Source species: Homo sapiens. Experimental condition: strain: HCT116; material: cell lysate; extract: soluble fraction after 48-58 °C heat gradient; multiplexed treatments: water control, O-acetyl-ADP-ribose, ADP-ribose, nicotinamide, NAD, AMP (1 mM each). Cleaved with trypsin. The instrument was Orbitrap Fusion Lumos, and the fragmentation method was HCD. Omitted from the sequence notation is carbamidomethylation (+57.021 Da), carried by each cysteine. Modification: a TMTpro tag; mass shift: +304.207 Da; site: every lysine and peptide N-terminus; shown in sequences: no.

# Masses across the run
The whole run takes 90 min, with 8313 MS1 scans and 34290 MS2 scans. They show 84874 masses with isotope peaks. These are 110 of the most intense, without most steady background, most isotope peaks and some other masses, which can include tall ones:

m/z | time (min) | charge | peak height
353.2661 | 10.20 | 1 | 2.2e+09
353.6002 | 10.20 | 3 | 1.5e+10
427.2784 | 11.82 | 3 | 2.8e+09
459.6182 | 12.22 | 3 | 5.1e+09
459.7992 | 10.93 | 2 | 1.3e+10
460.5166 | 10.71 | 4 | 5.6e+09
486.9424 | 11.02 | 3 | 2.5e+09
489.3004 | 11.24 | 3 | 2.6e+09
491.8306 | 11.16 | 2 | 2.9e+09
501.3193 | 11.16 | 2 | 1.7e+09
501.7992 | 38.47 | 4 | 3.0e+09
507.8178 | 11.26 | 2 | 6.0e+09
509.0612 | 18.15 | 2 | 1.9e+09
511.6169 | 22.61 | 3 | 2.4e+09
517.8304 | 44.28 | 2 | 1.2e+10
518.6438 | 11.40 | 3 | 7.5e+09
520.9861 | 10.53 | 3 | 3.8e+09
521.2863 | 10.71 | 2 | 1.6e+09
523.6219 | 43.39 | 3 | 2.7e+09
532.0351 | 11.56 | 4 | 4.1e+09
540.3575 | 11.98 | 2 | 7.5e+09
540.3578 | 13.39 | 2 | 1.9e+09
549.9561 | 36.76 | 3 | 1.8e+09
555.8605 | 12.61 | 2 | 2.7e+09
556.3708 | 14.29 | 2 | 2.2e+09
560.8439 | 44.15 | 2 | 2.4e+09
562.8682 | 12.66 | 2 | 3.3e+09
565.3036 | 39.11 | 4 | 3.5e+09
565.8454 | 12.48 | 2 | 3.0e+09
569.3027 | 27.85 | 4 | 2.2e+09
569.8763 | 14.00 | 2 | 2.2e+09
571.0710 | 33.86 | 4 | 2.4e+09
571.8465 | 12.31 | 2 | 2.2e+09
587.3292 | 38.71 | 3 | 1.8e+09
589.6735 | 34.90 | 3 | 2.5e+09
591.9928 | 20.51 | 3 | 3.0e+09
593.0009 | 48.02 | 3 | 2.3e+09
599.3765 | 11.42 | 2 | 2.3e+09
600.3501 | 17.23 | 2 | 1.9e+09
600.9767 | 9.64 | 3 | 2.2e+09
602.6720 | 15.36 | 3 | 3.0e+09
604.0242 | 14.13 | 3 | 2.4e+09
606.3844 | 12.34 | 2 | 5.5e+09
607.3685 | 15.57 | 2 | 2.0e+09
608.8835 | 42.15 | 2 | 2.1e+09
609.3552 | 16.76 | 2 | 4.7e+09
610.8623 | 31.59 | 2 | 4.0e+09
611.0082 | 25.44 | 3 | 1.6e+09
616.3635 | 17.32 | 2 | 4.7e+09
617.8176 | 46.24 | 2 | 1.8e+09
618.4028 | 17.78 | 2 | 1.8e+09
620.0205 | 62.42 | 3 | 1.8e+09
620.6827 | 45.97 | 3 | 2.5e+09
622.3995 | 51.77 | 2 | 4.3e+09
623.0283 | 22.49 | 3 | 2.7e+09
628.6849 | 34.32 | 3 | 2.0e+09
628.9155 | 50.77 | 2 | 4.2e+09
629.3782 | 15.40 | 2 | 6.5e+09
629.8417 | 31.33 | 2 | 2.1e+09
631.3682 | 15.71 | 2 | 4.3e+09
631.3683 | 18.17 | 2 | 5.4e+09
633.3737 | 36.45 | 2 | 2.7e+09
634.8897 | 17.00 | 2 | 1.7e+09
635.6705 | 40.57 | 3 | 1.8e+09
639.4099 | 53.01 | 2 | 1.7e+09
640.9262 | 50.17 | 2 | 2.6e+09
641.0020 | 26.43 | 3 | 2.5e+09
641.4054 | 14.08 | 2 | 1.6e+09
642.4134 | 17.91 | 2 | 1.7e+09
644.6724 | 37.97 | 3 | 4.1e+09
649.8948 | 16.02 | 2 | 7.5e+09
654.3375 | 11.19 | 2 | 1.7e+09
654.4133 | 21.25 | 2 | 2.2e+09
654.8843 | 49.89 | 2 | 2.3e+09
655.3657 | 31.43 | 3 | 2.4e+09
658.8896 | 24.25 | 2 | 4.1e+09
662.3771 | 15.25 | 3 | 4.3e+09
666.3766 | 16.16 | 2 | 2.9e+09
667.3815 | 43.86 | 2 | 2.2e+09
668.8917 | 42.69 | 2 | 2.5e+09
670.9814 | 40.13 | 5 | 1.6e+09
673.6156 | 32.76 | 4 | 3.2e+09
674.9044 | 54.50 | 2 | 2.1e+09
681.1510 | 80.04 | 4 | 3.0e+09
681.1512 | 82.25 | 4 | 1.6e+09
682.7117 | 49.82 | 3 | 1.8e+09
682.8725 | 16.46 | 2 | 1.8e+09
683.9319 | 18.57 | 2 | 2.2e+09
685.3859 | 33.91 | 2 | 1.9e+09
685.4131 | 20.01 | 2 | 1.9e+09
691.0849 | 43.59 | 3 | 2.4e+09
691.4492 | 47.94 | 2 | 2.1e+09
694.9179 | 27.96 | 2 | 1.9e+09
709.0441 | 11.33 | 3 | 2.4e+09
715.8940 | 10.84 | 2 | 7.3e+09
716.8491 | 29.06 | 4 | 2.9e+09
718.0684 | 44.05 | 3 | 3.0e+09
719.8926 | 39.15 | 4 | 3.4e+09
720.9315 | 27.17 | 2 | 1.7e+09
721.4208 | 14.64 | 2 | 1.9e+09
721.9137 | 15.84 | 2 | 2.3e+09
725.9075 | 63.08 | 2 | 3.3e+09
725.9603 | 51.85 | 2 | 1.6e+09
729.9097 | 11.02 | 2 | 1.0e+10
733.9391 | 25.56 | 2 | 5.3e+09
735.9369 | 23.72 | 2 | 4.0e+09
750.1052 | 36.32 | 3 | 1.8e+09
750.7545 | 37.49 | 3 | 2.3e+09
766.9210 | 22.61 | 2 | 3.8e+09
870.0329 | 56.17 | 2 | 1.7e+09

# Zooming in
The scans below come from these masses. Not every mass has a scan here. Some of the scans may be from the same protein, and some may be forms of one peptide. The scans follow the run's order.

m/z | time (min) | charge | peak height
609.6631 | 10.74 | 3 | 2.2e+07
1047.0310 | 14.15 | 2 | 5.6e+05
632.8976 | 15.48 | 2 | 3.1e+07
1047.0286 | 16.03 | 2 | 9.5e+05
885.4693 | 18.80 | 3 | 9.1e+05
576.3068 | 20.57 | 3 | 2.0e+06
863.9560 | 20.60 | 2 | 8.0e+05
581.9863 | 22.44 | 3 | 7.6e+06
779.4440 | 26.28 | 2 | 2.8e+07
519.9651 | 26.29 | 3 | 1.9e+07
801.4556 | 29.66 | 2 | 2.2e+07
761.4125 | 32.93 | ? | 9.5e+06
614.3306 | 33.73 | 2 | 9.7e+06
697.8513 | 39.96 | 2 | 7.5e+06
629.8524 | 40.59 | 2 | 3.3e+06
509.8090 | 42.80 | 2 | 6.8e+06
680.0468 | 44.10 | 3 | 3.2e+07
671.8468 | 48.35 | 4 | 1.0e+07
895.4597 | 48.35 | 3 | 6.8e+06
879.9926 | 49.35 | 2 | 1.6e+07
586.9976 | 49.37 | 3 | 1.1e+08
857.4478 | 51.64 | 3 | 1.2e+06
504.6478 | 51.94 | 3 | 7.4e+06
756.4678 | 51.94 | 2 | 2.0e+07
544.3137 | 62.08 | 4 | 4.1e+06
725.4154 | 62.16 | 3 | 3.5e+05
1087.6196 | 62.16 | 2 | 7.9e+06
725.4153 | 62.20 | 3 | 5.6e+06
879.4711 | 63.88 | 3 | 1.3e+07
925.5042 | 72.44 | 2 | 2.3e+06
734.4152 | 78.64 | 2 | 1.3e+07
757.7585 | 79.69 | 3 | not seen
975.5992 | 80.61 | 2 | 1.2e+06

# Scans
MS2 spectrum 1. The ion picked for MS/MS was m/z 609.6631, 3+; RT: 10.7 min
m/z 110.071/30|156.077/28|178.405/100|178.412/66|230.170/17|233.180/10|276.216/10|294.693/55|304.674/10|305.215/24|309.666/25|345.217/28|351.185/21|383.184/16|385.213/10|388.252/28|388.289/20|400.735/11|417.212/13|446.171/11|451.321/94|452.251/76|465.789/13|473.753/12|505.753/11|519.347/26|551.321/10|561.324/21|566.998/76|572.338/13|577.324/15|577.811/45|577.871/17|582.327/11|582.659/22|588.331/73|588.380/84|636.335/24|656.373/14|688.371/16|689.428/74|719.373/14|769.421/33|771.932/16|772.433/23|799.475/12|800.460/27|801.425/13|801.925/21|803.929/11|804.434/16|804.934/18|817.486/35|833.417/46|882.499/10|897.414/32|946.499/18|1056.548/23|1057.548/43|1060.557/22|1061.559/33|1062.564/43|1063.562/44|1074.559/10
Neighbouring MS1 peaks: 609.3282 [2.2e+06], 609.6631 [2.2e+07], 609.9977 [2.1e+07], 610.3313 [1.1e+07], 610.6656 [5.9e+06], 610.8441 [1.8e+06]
Peptide call: M[Oxidation]PSM[Oxidation]NIQTHK
Est. probability: 0.99
Protein: Neuroblast differentiation-associated protein AHNAK (AHNAK, Q09666)
Interpreted peaks: 451.32 (y1), 588.38 (y2), 294.69 (y2²⁺), 689.43 (y3), 345.22 (y3²⁺), 817.49 (y4), 465.79 (y5²⁺), 688.37 (y9²⁺), 452.25 (b1), 636.34 (b3), 897.41 (b5), 799.48 (y4-H2O), 800.46 (y4-NH3), 400.74 (y4-NH3²⁺), 656.37 (y9-CH4SO²⁺), 572.34 (b3-CH4SO), 719.37 (b4-CH4SO), 833.42 (b5-CH4SO), 946.50 (b6-CH4SO), 1074.56 (b7-CH4SO), 588.33 (precursor-CH4SO³⁺), 446.17 (int(PSM[Oxidation]N)), 110.07 (immonium H), 305.22 (intact tag)

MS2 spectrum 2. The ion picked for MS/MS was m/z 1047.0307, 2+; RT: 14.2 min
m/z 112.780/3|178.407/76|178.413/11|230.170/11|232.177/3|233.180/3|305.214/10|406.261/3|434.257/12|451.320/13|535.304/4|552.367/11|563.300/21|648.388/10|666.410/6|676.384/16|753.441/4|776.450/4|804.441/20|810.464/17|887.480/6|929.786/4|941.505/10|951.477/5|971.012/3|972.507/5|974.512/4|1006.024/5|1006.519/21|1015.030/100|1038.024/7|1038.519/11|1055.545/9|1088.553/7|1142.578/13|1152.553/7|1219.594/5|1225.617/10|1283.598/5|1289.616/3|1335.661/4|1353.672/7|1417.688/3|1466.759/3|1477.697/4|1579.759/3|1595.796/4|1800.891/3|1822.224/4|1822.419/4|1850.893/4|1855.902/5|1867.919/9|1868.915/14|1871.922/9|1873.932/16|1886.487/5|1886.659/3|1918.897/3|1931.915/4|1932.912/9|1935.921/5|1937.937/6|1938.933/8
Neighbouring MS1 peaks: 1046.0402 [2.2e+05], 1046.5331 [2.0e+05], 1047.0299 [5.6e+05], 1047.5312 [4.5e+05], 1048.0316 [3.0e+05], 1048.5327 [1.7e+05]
Peptide call: EEIQM[Oxidation]SNMGSNTK
Est. probability: 0.99
Protein: Catenin delta-1 (CTNND1, O60716)
Interpreted peaks: 451.32 (y1), 552.37 (y2), 666.41 (y3), 753.44 (y4), 810.46 (y5), 941.51 (y6), 1055.55 (y7), 1142.58 (y8), 1289.62 (y9), 434.26 (b1), 563.30 (b2), 676.38 (b3), 804.44 (b4), 951.48 (b5), 1038.52 (b6), 1152.55 (b7), 1283.60 (b8), 1225.62 (y9-CH4SO), 1353.67 (y10-CH4SO), 1466.76 (y11-CH4SO), 1595.80 (y12-CH4SO), 887.48 (b5-CH4SO), 974.51 (b6-CH4SO), 1088.55 (b7-CH4SO), 1219.59 (b8-CH4SO), 1477.70 (b11-CH4SO), 406.26 (a1), 535.30 (a2), 648.39 (a3), 776.45 (a4), 1015.03 (precursor-CH4SO²⁺), 1038.02 (precursor-H2O²⁺), 305.21 (intact tag)

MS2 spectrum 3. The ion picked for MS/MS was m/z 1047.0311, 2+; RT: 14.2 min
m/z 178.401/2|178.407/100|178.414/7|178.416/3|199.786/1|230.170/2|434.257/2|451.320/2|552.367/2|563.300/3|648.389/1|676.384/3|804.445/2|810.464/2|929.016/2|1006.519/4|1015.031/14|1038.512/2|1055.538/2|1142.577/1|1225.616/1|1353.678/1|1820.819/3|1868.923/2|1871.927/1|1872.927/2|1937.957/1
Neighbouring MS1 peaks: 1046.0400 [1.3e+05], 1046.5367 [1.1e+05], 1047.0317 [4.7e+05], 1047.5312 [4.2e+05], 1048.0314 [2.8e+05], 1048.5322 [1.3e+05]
The same precursor as scan 2 and at about the same time. The peaks in common include scan 2's b3, b4, b6, y1, y2, y5, y7 and y8.
Peptide call: EEIQM[Oxidation]SNMGSNTK
Est. probability: 0.90
Protein: Catenin delta-1 (CTNND1, O60716)
Interpreted peaks: 451.32 (y1), 552.37 (y2), 810.46 (y5), 1055.54 (y7), 1142.58 (y8), 434.26 (b1), 563.30 (b2), 676.38 (b3), 804.45 (b4), 1038.51 (b6), 1225.62 (y9-CH4SO), 1353.68 (y10-CH4SO), 648.39 (a3), 1015.03 (precursor-CH4SO²⁺)

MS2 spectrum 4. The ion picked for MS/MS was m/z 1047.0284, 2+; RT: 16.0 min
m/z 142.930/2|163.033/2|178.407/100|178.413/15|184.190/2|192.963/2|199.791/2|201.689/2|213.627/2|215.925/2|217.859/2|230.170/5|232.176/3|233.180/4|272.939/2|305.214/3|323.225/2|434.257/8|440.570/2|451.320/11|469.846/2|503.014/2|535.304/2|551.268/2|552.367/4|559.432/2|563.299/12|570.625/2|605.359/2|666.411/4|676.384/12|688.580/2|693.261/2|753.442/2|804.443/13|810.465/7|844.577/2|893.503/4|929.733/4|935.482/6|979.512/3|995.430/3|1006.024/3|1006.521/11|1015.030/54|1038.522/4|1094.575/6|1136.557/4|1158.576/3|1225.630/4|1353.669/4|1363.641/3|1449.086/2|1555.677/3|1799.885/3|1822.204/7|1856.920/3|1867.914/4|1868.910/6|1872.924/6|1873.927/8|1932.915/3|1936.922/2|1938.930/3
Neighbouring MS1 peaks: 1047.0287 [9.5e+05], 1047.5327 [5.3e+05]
Same precursor as scan 2, but 2 min later. A modification may sit on another residue here, which would move the fragments between the two sites. Recurring here: that scan's b2, b3, b4, y1, y2, y3, y4 and y5.
Peptide call: EEIQMSNM[Oxidation]GSNTK
Est. probability: 0.99
Protein: Catenin delta-1 (CTNND1, O60716)
Interpreted peaks: 451.32 (y1), 552.37 (y2), 666.41 (y3), 753.44 (y4), 810.47 (y5), 1158.58 (y8), 434.26 (b1), 563.30 (b2), 676.38 (b3), 804.44 (b4), 935.48 (b5), 1136.56 (b7), 893.50 (y6-CH4SO), 1094.58 (y8-CH4SO), 1353.67 (y10-CH4SO), 1363.64 (b10-CH4SO), 535.30 (a2), 1015.03 (precursor-CH4SO²⁺), 1038.52 (precursor-NH3²⁺), 305.21 (intact tag)

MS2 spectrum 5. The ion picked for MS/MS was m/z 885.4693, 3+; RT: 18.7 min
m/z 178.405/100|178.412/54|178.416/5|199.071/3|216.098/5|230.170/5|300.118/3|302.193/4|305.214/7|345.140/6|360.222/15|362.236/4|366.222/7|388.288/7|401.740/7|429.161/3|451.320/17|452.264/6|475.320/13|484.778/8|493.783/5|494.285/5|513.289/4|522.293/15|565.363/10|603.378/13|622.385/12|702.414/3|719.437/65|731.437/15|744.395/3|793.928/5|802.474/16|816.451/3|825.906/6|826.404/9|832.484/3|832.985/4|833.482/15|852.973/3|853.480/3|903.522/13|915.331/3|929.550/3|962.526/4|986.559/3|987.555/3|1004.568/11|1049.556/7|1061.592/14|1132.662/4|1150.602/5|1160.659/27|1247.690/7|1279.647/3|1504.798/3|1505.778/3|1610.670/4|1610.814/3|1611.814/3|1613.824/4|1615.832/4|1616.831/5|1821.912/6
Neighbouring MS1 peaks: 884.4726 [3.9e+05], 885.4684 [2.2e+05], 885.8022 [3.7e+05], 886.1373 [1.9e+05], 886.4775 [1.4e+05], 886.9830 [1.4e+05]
Peptide call: GIQQATTGVSQETSENPGNK
Est. probability: 0.99
Protein: Glucocorticoid receptor (NR3C1, P04150)
Interpreted peaks: 451.32 (y1), 565.36 (y2), 622.39 (y3), 719.44 (y4), 360.22 (y4²⁺), 833.48 (y5), 962.53 (y6), 1049.56 (y7), 1150.60 (y8), 1279.65 (y9), 362.24 (b1), 475.32 (b2), 603.38 (b3), 731.44 (b4), 802.47 (b5), 903.52 (b6), 1004.57 (b7), 1061.59 (b8), 1160.66 (b9), 1247.69 (b10), 1504.80 (b12), 1821.91 (b15), 702.41 (y4-NH3), 816.45 (y5-NH3), 986.56 (b7-H2O), 1132.66 (a9), 216.10 (int(SQ)), 345.14 (int(SQE)), 305.21 (intact tag), 987.56 (b7-H2O+i)

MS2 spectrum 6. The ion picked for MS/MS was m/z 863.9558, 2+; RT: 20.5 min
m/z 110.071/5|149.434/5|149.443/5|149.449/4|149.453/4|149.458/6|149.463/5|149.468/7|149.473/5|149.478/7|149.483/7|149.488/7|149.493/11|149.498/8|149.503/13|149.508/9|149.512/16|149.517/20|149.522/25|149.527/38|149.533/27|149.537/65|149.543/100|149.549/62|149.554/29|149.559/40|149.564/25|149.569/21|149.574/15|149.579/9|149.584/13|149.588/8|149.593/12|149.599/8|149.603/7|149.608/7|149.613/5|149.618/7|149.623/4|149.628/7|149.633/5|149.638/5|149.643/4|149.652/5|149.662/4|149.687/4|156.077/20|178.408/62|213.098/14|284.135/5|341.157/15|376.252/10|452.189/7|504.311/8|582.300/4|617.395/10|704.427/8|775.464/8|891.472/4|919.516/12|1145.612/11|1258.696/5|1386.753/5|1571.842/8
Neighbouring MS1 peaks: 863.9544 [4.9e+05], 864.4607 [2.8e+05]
Peptide call: AGAISASGPELQGAGH
Est. probability: 0.99
Protein: Neuroblast differentiation-associated protein AHNAK (AHNAK, Q09666)
Interpreted peaks: 156.08 (y1), 213.10 (y2), 284.14 (y3), 341.16 (y4), 582.30 (y6), 376.25 (b1), 504.31 (b3), 617.40 (b4), 704.43 (b5), 775.46 (b6), 919.52 (b8), 1145.61 (b10), 1258.70 (b11), 1386.75 (b12), 1571.84 (b15), 452.19 (y5-NH3), 110.07 (immonium H)

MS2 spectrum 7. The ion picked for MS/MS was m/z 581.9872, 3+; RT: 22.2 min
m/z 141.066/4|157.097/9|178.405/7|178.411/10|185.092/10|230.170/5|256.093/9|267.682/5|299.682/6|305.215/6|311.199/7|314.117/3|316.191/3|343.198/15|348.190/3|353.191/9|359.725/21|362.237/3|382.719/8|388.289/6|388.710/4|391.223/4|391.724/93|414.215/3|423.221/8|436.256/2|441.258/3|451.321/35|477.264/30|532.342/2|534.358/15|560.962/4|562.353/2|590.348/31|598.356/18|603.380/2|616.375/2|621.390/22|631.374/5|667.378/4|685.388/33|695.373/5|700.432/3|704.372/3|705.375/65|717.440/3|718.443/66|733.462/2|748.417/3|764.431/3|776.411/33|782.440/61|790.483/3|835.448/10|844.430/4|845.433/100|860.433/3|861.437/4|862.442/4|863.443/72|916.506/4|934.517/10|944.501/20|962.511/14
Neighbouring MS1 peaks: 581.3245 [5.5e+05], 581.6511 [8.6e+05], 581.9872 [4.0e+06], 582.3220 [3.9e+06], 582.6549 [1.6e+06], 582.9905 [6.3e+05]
Peptide call: GDLDASVPSM[Oxidation]K
Est. probability: 0.99
Protein: Neuroblast differentiation-associated protein AHNAK (AHNAK, Q09666)
Interpreted peaks: 451.32 (y1), 598.36 (y2), 299.68 (y2²⁺), 685.39 (y3), 343.20 (y3²⁺), 782.44 (y4), 391.72 (y4²⁺), 441.26 (y5²⁺), 362.24 (b1), 477.26 (b2), 590.35 (b3), 705.38 (b4), 776.41 (b5), 863.44 (b6), 962.51 (b7), 534.36 (y2-CH4SO), 267.68 (y2-CH4SO²⁺), 621.39 (y3-CH4SO), 667.38 (y3-H2O), 311.20 (y3-CH4SO²⁺), 718.44 (y4-CH4SO), 764.43 (y4-H2O), 359.73 (y4-CH4SO²⁺), 382.72 (y4-H2O²⁺), 845.43 (b6-H2O), 944.50 (b7-H2O), 562.35 (a3), 748.42 (a5), 835.45 (a6), 934.52 (a7), 157.10 (int(PS-CO)), 185.09 (int(PS)), 305.22 (intact tag)

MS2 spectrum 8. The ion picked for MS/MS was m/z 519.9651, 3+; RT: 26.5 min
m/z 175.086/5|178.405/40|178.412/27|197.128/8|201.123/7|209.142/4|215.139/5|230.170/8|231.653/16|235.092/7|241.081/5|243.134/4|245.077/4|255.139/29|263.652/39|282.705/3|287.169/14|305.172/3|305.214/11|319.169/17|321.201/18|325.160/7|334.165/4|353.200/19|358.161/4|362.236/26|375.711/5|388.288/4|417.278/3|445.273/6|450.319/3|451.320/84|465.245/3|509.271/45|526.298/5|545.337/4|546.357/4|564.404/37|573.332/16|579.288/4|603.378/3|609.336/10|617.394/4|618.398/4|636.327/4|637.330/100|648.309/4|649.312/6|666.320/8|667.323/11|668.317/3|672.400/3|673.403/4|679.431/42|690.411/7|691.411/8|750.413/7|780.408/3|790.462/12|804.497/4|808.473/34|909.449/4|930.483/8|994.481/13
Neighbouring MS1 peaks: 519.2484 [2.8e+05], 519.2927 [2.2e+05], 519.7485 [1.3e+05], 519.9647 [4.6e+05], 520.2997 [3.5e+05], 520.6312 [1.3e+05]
Peptide call: GM[Oxidation]QLEDLK
Est. probability: 0.99
Protein: NF-kappa-B essential modulator (IKBKG, Q9Y6K9)
Interpreted peaks: 451.32 (y1), 564.40 (y2), 282.71 (y2²⁺), 679.43 (y3), 808.47 (y4), 362.24 (b1), 509.27 (b2), 637.33 (b3), 750.41 (b4), 994.48 (b6), 790.46 (y4-H2O), 445.27 (b2-CH4SO), 573.33 (b3-CH4SO), 930.48 (b6-CH4SO), 609.34 (a3), 215.14 (int(LE-CO)), 243.13 (int(LE)), 245.08 (int(ED)), 358.16 (int(LED)), 305.21 (intact tag)

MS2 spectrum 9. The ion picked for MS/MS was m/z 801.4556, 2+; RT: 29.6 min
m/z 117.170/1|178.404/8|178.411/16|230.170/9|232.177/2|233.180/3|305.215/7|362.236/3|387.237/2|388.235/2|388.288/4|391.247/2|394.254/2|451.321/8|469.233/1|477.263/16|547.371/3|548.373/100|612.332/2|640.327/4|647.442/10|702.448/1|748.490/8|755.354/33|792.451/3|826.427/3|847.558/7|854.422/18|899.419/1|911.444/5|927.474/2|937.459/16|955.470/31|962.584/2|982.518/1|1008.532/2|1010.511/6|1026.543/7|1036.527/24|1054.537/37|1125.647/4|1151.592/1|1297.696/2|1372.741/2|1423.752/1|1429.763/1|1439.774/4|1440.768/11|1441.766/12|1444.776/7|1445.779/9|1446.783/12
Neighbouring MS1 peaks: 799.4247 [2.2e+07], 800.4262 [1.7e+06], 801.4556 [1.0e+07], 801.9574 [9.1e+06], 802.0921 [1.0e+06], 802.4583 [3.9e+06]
Peptide call: GDYDVTVPK
Est. probability: 0.99
Protein: Neuroblast differentiation-associated protein AHNAK (AHNAK, Q09666)
Interpreted peaks: 451.32 (y1), 548.37 (y2), 647.44 (y3), 748.49 (y4), 847.56 (y5), 962.58 (y6), 1125.65 (y7), 362.24 (b1), 477.26 (b2), 640.33 (b3), 755.35 (b4), 854.42 (b5), 955.47 (b6), 1054.54 (b7), 1151.59 (b8), 937.46 (b6-H2O), 1036.53 (b7-H2O), 612.33 (a3), 826.43 (a5), 927.47 (a6), 1026.54 (a7), 792.45 (precursor-H2O²⁺), 305.22 (intact tag)

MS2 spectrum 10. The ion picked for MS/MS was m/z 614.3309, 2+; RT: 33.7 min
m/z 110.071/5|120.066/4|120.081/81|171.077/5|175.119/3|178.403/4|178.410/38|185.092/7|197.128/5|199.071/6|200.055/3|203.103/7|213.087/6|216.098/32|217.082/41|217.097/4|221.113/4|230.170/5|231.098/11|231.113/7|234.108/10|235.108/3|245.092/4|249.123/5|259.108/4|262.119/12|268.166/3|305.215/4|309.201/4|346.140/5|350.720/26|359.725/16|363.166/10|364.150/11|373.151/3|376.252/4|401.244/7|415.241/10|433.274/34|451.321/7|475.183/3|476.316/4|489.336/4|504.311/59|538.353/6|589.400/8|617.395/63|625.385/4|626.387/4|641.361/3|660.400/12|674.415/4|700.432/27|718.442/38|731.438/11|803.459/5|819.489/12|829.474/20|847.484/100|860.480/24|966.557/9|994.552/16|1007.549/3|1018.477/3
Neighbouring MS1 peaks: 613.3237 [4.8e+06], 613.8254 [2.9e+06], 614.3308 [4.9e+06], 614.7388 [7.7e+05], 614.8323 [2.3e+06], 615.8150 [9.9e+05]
Peptide call: no reliable match

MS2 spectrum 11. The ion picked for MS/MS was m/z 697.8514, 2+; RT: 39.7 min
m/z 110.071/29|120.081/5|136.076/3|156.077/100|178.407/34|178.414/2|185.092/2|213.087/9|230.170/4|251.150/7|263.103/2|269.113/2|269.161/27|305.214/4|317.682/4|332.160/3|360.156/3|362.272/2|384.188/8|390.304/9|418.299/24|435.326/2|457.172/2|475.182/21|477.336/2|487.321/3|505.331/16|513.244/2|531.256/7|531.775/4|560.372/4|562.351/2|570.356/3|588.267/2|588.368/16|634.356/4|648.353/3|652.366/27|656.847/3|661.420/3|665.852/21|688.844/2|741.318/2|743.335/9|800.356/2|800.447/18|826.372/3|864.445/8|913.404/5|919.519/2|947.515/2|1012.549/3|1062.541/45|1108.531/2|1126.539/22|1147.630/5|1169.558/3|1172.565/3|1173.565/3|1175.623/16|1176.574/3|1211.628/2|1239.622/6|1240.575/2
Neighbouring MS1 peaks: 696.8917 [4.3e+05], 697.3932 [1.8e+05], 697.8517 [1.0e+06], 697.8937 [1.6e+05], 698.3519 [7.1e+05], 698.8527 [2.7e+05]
Peptide call: ISM[Oxidation]PDFDLH
Est. probability: 0.99
Protein: Neuroblast differentiation-associated protein AHNAK (AHNAK, Q09666)
Interpreted peaks: 156.08 (y1), 269.16 (y2), 384.19 (y3), 531.26 (y4), 743.34 (y6), 418.30 (b1), 505.33 (b2), 652.37 (b3), 864.45 (b5), 1126.54 (b7), 1239.62 (b8), 251.15 (y2-H2O), 513.24 (y4-H2O), 826.37 (y7-CH4SO), 913.40 (y8-CH4SO), 487.32 (b2-H2O), 588.37 (b3-CH4SO), 634.36 (b3-H2O), 800.45 (b5-CH4SO), 947.52 (b6-CH4SO), 1062.54 (b7-CH4SO), 1108.53 (b7-H2O), 1175.62 (b8-CH4SO), 390.30 (a1), 477.34 (a2), 1211.63 (a8), 665.85 (precursor-CH4SO²⁺), 688.84 (precursor-H2O²⁺), 185.09 (int(PD-CO)), 213.09 (int(PD)), 263.10 (int(DF)), 360.16 (int(PDF)), 475.18 (int(PDFD)), 588.27 (int(PDFDL)), 110.07 (immonium H), 120.08 (immonium F), 305.21 (intact tag)

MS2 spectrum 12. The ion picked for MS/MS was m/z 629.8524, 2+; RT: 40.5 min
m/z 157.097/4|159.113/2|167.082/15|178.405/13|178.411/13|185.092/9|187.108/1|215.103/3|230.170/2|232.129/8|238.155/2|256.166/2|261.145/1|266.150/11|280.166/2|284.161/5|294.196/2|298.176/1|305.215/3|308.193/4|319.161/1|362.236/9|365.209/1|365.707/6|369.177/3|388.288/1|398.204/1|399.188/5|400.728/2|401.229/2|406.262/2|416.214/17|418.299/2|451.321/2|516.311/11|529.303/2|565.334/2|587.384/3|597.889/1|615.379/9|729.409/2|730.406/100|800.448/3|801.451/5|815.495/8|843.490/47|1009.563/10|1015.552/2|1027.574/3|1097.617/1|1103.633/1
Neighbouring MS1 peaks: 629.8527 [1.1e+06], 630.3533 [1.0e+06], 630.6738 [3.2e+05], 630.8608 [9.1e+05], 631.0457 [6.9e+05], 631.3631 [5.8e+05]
Peptide call: GPGVDLPSVN
Est. probability: 0.99
Protein: Neuroblast differentiation-associated protein AHNAK (AHNAK, Q09666)
Interpreted peaks: 232.13 (y2), 319.16 (y3), 416.21 (y4), 529.30 (y5), 362.24 (b1), 516.31 (b3), 615.38 (b4), 730.41 (b5), 843.49 (b6), 1027.57 (b8), 215.10 (y2-NH3), 398.20 (y4-H2O), 399.19 (y4-NH3), 1009.56 (b8-H2O), 587.38 (a4), 815.50 (a6), 157.10 (int(GV)), 159.11 (int(SV-CO)), 167.08 (int(PS-H2O)), 185.09 (int(PS)), 187.11 (int(SV)), 266.15 (int(PSV-H2O)), 280.17 (int(LPS-H2O)), 284.16 (int(PSV)), 298.18 (int(LPS)), 369.18 (int(PGVD)), 305.22 (intact tag)

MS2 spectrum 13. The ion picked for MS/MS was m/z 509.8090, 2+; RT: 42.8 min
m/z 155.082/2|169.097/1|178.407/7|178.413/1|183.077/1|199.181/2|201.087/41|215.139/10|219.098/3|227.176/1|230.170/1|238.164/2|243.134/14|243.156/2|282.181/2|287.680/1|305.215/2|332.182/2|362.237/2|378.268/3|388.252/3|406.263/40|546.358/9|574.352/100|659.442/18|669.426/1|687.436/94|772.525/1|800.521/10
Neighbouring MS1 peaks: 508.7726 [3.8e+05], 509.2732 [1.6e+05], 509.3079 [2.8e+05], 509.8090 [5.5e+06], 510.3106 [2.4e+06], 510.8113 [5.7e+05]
Peptide call: TPAILEA
Est. probability: 0.90
Protein: Catenin delta-1 (CTNND1, O60716)
Interpreted peaks: 219.10 (y2), 332.18 (y3), 406.26 (b1), 574.35 (b3), 687.44 (b4), 800.52 (b5), 201.09 (y2-H2O), 669.43 (b4-H2O), 378.27 (a1), 546.36 (a3), 659.44 (a4), 772.53 (a5), 169.10 (int(PA)), 199.18 (int(IL-CO)), 215.14 (int(LE-CO)), 227.18 (int(IL)), 243.13 (int(LE)), 282.18 (int(PAI)), 305.22 (intact tag)

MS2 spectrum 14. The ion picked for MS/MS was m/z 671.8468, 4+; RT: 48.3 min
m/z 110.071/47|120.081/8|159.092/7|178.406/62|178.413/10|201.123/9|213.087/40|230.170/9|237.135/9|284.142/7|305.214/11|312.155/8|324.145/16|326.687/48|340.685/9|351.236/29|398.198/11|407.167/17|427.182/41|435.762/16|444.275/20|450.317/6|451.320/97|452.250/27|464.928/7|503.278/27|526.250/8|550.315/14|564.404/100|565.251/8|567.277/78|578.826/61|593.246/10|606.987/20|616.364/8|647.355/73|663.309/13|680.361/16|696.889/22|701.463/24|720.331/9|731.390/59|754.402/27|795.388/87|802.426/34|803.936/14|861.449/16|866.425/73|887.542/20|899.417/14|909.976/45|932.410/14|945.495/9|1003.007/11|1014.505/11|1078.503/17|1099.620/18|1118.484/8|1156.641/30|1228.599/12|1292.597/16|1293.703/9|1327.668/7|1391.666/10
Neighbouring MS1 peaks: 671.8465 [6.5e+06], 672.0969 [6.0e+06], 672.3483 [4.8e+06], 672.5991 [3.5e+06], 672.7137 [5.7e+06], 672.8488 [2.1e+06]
Peptide call: M[Oxidation]DIDAPDVDVHGPDWHLK
Est. probability: 0.99
Protein: Neuroblast differentiation-associated protein AHNAK (AHNAK, Q09666)
Interpreted peaks: 451.32 (y1), 564.40 (y2), 701.46 (y3), 351.24 (y3²⁺), 887.54 (y4), 444.28 (y4²⁺), 1099.62 (y6), 550.32 (y6²⁺), 1156.64 (y7), 578.83 (y7²⁺), 1293.70 (y8), 647.36 (y8²⁺), 696.89 (y9²⁺), 464.93 (y9³⁺), 754.40 (y10²⁺), 803.94 (y11²⁺), 861.45 (y12²⁺), 909.98 (y13²⁺), 606.99 (y13³⁺), 945.50 (y14²⁺), 1003.01 (y15²⁺), 452.25 (b1), 567.28 (b2), 680.36 (b3), 795.39 (b4), 866.43 (b5), 1078.50 (b7), 1292.60 (b9), 1391.67 (b10), 899.42 (b14²⁺), 435.76 (y4-NH3²⁺), 503.28 (b2-CH4SO), 616.36 (b3-CH4SO), 731.39 (b4-CH4SO), 802.43 (b5-CH4SO), 1014.51 (b7-CH4SO), 1228.60 (b9-CH4SO), 1327.67 (b10-CH4SO), 213.09 (int(PD)), 237.14 (int(VH)), 312.16 (int(PDV)), 324.15 (int(WH)), 407.17 (int(HGPD)), 427.18 (int(PDVD)), 526.25 (int(PDVDV)), 663.31 (int(PDVDVH)), 110.07 (immonium H), 159.09 (immonium W), 305.21 (intact tag)

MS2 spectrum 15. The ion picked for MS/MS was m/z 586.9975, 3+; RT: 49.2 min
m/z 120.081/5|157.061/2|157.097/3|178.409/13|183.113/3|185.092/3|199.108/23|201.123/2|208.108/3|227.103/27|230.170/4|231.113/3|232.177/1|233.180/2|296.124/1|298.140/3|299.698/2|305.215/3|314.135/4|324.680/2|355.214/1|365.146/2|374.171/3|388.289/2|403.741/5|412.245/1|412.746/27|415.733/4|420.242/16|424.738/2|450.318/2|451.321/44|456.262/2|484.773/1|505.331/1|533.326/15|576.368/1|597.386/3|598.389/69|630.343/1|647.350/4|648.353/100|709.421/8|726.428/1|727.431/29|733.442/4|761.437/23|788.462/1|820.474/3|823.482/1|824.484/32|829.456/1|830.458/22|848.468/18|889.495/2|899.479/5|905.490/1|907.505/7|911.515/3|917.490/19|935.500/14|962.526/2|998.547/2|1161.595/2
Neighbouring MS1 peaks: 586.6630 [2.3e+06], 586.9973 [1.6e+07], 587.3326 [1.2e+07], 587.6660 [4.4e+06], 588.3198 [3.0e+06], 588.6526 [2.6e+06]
Peptide call: DIDISSPEFK
Est. probability: 0.99
Protein: Neuroblast differentiation-associated protein AHNAK (AHNAK, Q09666)
Interpreted peaks: 451.32 (y1), 598.39 (y2), 299.70 (y2²⁺), 727.43 (y3), 824.48 (y4), 412.75 (y4²⁺), 911.52 (y5), 456.26 (y5²⁺), 998.55 (y6), 420.24 (b1), 533.33 (b2), 648.35 (b3), 761.44 (b4), 848.47 (b5), 935.50 (b6), 1161.60 (b8), 709.42 (y3-H2O), 355.21 (y3-H2O²⁺), 403.74 (y4-H2O²⁺), 630.34 (b3-H2O), 830.46 (b5-H2O), 917.49 (b6-H2O), 505.33 (a2), 733.44 (a4), 820.47 (a5), 907.51 (a6), 157.10 (int(SP-CO)), 183.11 (int(IS-H2O)), 185.09 (int(SP)), 199.11 (int(PE-CO)), 201.12 (int(IS)), 227.10 (int(PE)), 296.12 (int(SPE-H2O)), 314.14 (int(SPE)), 374.17 (int(PEF)), 120.08 (immonium F), 305.22 (intact tag)

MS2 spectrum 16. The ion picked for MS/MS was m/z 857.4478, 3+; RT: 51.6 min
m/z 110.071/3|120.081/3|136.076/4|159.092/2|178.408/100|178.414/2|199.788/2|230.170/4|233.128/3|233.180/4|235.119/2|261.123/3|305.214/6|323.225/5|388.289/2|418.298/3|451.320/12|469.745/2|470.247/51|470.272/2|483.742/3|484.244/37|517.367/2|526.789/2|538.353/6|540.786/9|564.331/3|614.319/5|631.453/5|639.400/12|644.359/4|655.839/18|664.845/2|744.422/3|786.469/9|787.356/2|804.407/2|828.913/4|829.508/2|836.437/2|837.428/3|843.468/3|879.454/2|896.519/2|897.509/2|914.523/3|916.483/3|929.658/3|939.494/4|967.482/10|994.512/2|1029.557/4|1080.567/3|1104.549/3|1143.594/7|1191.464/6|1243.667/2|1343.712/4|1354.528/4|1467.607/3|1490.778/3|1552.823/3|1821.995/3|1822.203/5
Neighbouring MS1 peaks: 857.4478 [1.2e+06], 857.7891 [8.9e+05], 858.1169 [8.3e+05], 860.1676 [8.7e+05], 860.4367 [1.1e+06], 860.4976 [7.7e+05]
Peptide call: EIEN[Ammonia-loss]GHIFTVNDQFTSK
Est. probability: 0.65
Lower-ranked matches: none of these - 0.35
Protein: Cullin-3 (CUL3, Q13618), if the peptide is right
Interpreted peaks: 451.32 (y1), 538.35 (y2), 639.40 (y3), 786.47 (y4), 914.52 (y5), 1029.56 (y6), 1143.59 (y7), 1343.71 (y9), 1490.78 (y10), 967.48 (b6), 484.24 (b6²⁺), 1080.57 (b7), 540.79 (b7²⁺), 614.32 (b8²⁺), 664.85 (b9²⁺), 828.91 (b12²⁺), 896.52 (y5-H2O), 655.84 (b9-H2O²⁺), 110.07 (immonium H), 120.08 (immonium F), 305.21 (intact tag)

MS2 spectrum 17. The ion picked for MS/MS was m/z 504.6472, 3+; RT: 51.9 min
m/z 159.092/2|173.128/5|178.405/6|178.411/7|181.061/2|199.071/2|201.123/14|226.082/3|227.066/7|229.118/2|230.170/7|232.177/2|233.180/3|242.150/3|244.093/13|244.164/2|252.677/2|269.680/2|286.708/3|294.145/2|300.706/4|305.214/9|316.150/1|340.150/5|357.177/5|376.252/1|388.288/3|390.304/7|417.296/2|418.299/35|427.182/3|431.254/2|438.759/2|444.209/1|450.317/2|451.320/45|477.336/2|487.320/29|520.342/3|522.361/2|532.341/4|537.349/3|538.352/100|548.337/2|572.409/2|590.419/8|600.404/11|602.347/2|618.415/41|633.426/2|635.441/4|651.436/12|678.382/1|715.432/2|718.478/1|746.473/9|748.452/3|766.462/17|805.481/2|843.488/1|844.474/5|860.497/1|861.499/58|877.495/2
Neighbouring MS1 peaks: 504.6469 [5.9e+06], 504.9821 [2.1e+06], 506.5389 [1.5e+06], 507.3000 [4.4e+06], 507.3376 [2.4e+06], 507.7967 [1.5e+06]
Peptide call: ISLQDLSK
Est. probability: 0.99
Protein: Protein phosphatase 1 regulatory subunit 12C (PPP1R12C, Q9BZL4)
Interpreted peaks: 451.32 (y1), 538.35 (y2), 269.68 (y2²⁺), 651.44 (y3), 766.46 (y4), 418.30 (b1), 618.42 (b3), 746.47 (b4), 861.50 (b5), 520.34 (y2-H2O), 633.43 (y3-H2O), 748.45 (y4-H2O), 877.50 (y5-NH3), 438.76 (y5-H2O²⁺), 487.32 (b2-H2O), 600.40 (b3-H2O), 843.49 (b5-H2O), 844.47 (b5-NH3), 390.30 (a1), 477.34 (a2), 590.42 (a3), 718.48 (a4), 173.13 (int(SL-CO)), 201.12 (int(SL)), 229.12 (int(DL)), 242.15 (int(LQ)), 244.09 (int(QD)), 316.15 (int(DLS)), 357.18 (int(LQD)), 444.21 (int(SLQD)), 305.21 (intact tag)

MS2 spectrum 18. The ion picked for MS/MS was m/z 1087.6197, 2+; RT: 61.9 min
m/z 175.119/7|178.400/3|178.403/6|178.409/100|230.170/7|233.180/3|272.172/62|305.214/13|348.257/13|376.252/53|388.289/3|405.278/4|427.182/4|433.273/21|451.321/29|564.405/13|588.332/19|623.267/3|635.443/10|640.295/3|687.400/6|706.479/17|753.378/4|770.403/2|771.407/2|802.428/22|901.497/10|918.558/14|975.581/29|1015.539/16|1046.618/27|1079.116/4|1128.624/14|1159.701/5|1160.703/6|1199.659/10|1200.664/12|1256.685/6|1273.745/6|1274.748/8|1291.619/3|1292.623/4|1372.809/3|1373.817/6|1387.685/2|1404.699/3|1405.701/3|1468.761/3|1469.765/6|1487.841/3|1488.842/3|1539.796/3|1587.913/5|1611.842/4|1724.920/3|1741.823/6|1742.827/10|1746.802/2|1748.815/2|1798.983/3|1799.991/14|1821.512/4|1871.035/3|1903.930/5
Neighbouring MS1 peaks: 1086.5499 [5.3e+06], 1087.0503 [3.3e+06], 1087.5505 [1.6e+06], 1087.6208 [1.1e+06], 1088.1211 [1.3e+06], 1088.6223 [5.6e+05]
Peptide call: APDVDVNIAGPDAALK
Est. probability: 0.99
Protein: Neuroblast differentiation-associated protein AHNAK (AHNAK, Q09666)
Interpreted peaks: 451.32 (y1), 564.41 (y2), 635.44 (y3), 706.48 (y4), 918.56 (y6), 975.58 (y7), 1046.62 (y8), 1159.70 (y9), 1273.75 (y10), 1372.81 (y11), 1487.84 (y12), 1798.98 (y15), 376.25 (b1), 588.33 (b3), 687.40 (b4), 802.43 (b5), 901.50 (b6), 1015.54 (b7), 1128.62 (b8), 1199.66 (b9), 1256.69 (b10), 1468.76 (b12), 1539.80 (b13), 348.26 (a1), 1079.12 (precursor-NH3²⁺), 427.18 (int(PDVD)), 640.30 (int(PDVDVN)), 305.21 (intact tag), 1160.70 (y9+i), 1200.66 (b9+i), 1274.75 (y10+i), 1488.84 (y12+i)

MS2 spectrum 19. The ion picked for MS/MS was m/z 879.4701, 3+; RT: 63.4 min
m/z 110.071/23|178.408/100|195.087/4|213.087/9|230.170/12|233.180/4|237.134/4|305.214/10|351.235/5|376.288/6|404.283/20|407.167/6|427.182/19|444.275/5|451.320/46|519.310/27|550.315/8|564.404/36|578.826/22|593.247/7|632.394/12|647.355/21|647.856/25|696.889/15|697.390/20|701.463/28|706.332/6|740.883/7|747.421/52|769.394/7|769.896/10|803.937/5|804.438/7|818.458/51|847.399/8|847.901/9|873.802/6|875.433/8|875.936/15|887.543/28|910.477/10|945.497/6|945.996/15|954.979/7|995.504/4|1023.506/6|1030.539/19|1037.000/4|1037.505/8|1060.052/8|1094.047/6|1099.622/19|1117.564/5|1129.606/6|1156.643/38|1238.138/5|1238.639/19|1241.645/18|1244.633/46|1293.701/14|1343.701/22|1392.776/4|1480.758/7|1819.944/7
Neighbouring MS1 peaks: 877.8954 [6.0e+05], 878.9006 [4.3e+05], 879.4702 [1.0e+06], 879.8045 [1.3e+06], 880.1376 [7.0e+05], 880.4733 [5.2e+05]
Peptide call: VDIDAPDVDVHGPDWHLK
Est. probability: 0.99
Protein: Neuroblast differentiation-associated protein AHNAK (AHNAK, Q09666)
Interpreted peaks: 451.32 (y1), 564.40 (y2), 701.46 (y3), 351.24 (y3²⁺), 887.54 (y4), 444.28 (y4²⁺), 1099.62 (y6), 550.32 (y6²⁺), 1156.64 (y7), 578.83 (y7²⁺), 1293.70 (y8), 647.36 (y8²⁺), 1392.78 (y9), 696.89 (y9²⁺), 803.94 (y11²⁺), 945.50 (y14²⁺), 404.28 (b1), 519.31 (b2), 632.39 (b3), 747.42 (b4), 818.46 (b5), 1030.54 (b7), 1129.61 (b8), 1244.63 (b9), 1343.70 (b10), 1480.76 (b11), 740.88 (b11²⁺), 769.39 (b12²⁺), 875.43 (b14²⁺), 1037.00 (b16²⁺), 376.29 (a1), 873.80 (precursor-NH3³⁺), 195.09 (int(HG)), 213.09 (int(PD)), 237.13 (int(VH)), 407.17 (int(HGPD)), 427.18 (int(PDVD)), 110.07 (immonium H), 305.21 (intact tag), 647.86 (y8²⁺+i), 697.39 (y9²⁺+i), 769.90 (b12²⁺+i), 804.44 (y11²⁺+i), 875.94 (b14²⁺+i), 1037.51 (b16²⁺+i)

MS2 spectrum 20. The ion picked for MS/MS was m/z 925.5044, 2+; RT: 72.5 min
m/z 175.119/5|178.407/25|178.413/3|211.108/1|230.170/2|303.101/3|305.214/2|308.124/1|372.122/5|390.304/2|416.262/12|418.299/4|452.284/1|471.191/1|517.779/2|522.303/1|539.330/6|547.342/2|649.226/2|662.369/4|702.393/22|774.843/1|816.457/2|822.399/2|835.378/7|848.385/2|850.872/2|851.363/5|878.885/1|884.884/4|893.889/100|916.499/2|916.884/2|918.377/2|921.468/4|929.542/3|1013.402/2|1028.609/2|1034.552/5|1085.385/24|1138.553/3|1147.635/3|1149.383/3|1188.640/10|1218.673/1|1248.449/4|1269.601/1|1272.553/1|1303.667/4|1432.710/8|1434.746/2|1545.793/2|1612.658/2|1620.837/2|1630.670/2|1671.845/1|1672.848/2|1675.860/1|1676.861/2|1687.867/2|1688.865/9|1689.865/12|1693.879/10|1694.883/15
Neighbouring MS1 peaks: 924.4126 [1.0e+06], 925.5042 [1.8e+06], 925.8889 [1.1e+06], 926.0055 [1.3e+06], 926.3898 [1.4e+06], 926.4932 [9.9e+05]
Peptide call: LEDCVLLATDVAAR
Est. probability: 0.99
Protein: ATP-dependent RNA helicase DDX24 (DDX24, Q9GZR7)
Interpreted peaks: 175.12 (y1), 416.26 (y4), 816.46 (y8), 929.54 (y9), 1028.61 (y10), 1188.64 (y11), 1303.67 (y12), 1432.71 (y13), 418.30 (b1), 547.34 (b2), 662.37 (b3), 822.40 (b4), 921.47 (b5), 1034.55 (b6), 1147.64 (b7), 1218.67 (b8), 1434.75 (b10), 390.30 (a1), 916.50 (precursor-H2O²⁺), 305.21 (intact tag)

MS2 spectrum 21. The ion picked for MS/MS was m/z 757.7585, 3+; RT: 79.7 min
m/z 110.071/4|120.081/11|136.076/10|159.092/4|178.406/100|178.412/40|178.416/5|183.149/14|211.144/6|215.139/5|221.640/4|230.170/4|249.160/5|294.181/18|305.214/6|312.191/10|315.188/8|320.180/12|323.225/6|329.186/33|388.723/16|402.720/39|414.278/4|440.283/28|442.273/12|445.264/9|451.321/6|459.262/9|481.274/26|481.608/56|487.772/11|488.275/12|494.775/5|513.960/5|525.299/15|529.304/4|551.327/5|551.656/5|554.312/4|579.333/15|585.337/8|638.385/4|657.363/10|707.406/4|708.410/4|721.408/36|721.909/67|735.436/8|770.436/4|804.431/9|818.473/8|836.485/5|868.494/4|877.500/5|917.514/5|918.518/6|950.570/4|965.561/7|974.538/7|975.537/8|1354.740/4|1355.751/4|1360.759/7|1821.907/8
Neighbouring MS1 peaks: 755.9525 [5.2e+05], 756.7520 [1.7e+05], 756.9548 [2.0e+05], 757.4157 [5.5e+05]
Peptide call: unknown

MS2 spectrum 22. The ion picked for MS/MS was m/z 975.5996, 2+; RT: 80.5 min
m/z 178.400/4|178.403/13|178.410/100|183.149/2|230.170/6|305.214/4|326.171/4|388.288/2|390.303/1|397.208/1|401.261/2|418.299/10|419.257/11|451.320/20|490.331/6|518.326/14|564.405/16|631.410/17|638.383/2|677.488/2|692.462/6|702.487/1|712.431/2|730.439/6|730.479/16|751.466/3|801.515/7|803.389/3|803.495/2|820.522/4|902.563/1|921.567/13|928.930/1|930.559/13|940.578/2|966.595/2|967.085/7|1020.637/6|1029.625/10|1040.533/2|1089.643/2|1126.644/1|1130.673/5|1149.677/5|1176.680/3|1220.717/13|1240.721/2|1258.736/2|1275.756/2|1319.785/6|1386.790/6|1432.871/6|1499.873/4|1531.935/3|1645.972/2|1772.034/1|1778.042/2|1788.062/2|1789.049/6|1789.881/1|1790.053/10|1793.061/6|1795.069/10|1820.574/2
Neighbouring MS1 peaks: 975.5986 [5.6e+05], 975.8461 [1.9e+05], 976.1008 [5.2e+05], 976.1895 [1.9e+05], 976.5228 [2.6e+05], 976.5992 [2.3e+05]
Peptide call: NVLVAEVTQQLK
Est. probability: 0.99
Protein: Cullin-3 (CUL3, Q13618)
Interpreted peaks: 451.32 (y1), 564.41 (y2), 692.46 (y3), 820.52 (y4), 921.57 (y5), 1020.64 (y6), 1149.68 (y7), 1220.72 (y8), 1319.79 (y9), 1432.87 (y10), 1531.94 (y11), 419.26 (b1), 518.33 (b2), 631.41 (b3), 730.48 (b4), 801.52 (b5), 930.56 (b6), 1029.63 (b7), 1130.67 (b8), 1258.74 (b9), 1386.79 (b10), 1499.87 (b11), 803.50 (y4-NH3), 1240.72 (b9-H2O), 490.33 (a2), 702.49 (a4), 902.56 (a6), 966.60 (precursor-H2O²⁺), 967.09 (precursor-NH3²⁺), 305.21 (intact tag)

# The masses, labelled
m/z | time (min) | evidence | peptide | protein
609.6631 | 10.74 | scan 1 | M[Oxidation]PSM[Oxidation]NIQTHK | AHNAK
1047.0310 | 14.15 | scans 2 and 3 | EEIQM[Oxidation]SNMGSNTK | CTNND1
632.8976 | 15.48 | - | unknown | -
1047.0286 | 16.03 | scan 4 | EEIQMSNM[Oxidation]GSNTK | CTNND1
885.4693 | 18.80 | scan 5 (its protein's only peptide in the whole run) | GIQQATTGVSQETSENPGNK | NR3C1 (rests on one peptide)
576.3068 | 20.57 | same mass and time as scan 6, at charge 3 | AGAISASGPELQGAGH | AHNAK
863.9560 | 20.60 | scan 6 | AGAISASGPELQGAGH | AHNAK
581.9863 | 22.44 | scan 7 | GDLDASVPSM[Oxidation]K | AHNAK
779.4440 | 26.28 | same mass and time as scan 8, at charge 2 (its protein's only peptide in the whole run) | GM[Oxidation]QLEDLK | IKBKG (rests on one peptide)
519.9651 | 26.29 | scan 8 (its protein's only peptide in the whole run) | GM[Oxidation]QLEDLK | IKBKG (rests on one peptide)
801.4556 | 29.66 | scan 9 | GDYDVTVPK | AHNAK
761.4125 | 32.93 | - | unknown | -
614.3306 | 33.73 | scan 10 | unknown | -
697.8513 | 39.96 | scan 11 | ISM[Oxidation]PDFDLH | AHNAK
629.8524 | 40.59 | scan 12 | GPGVDLPSVN | AHNAK
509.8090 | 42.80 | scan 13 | TPAILEA | CTNND1
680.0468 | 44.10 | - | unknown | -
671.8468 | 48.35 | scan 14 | M[Oxidation]DIDAPDVDVHGPDWHLK | AHNAK
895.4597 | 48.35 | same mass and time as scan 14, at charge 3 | M[Oxidation]DIDAPDVDVHGPDWHLK | AHNAK
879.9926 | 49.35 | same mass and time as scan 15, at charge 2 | DIDISSPEFK | AHNAK
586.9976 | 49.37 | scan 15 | DIDISSPEFK | AHNAK
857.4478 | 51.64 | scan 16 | EIEN[Ammonia-loss]GHIFTVNDQFTSK (uncertain) | CUL3, if the peptide is right
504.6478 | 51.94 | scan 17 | ISLQDLSK | PPP1R12C
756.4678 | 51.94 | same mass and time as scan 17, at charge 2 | ISLQDLSK | PPP1R12C
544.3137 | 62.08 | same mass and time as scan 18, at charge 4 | APDVDVNIAGPDAALK | AHNAK
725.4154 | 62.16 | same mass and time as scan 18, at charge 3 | APDVDVNIAGPDAALK | AHNAK
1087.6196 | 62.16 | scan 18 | APDVDVNIAGPDAALK | AHNAK
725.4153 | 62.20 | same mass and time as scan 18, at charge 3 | APDVDVNIAGPDAALK | AHNAK
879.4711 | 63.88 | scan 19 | VDIDAPDVDVHGPDWHLK | AHNAK
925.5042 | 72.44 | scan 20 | LEDCVLLATDVAAR | DDX24
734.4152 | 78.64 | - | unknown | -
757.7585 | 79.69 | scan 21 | unknown | -
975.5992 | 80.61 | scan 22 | NVLVAEVTQQLK | CUL3

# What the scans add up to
- Scans 1, 6, 7, 9, 11, 12, 14, 15, 18 and 19: 10 peptides of Neuroblast differentiation-associated protein AHNAK (AHNAK, Q09666). These scans cover residues 172-181, 226-241, 731-748, 1467-1475, 1569-1578, 2030-2047, 2579-2587, 5057-5072, 5282-5291 and 5313-5323 of its 5890 residues.
- Scans 2, 3, 4 and 13: 2 peptides of Catenin delta-1 (CTNND1, O60716). These scans cover residues 677-683 and 886-898 of its 968 residues.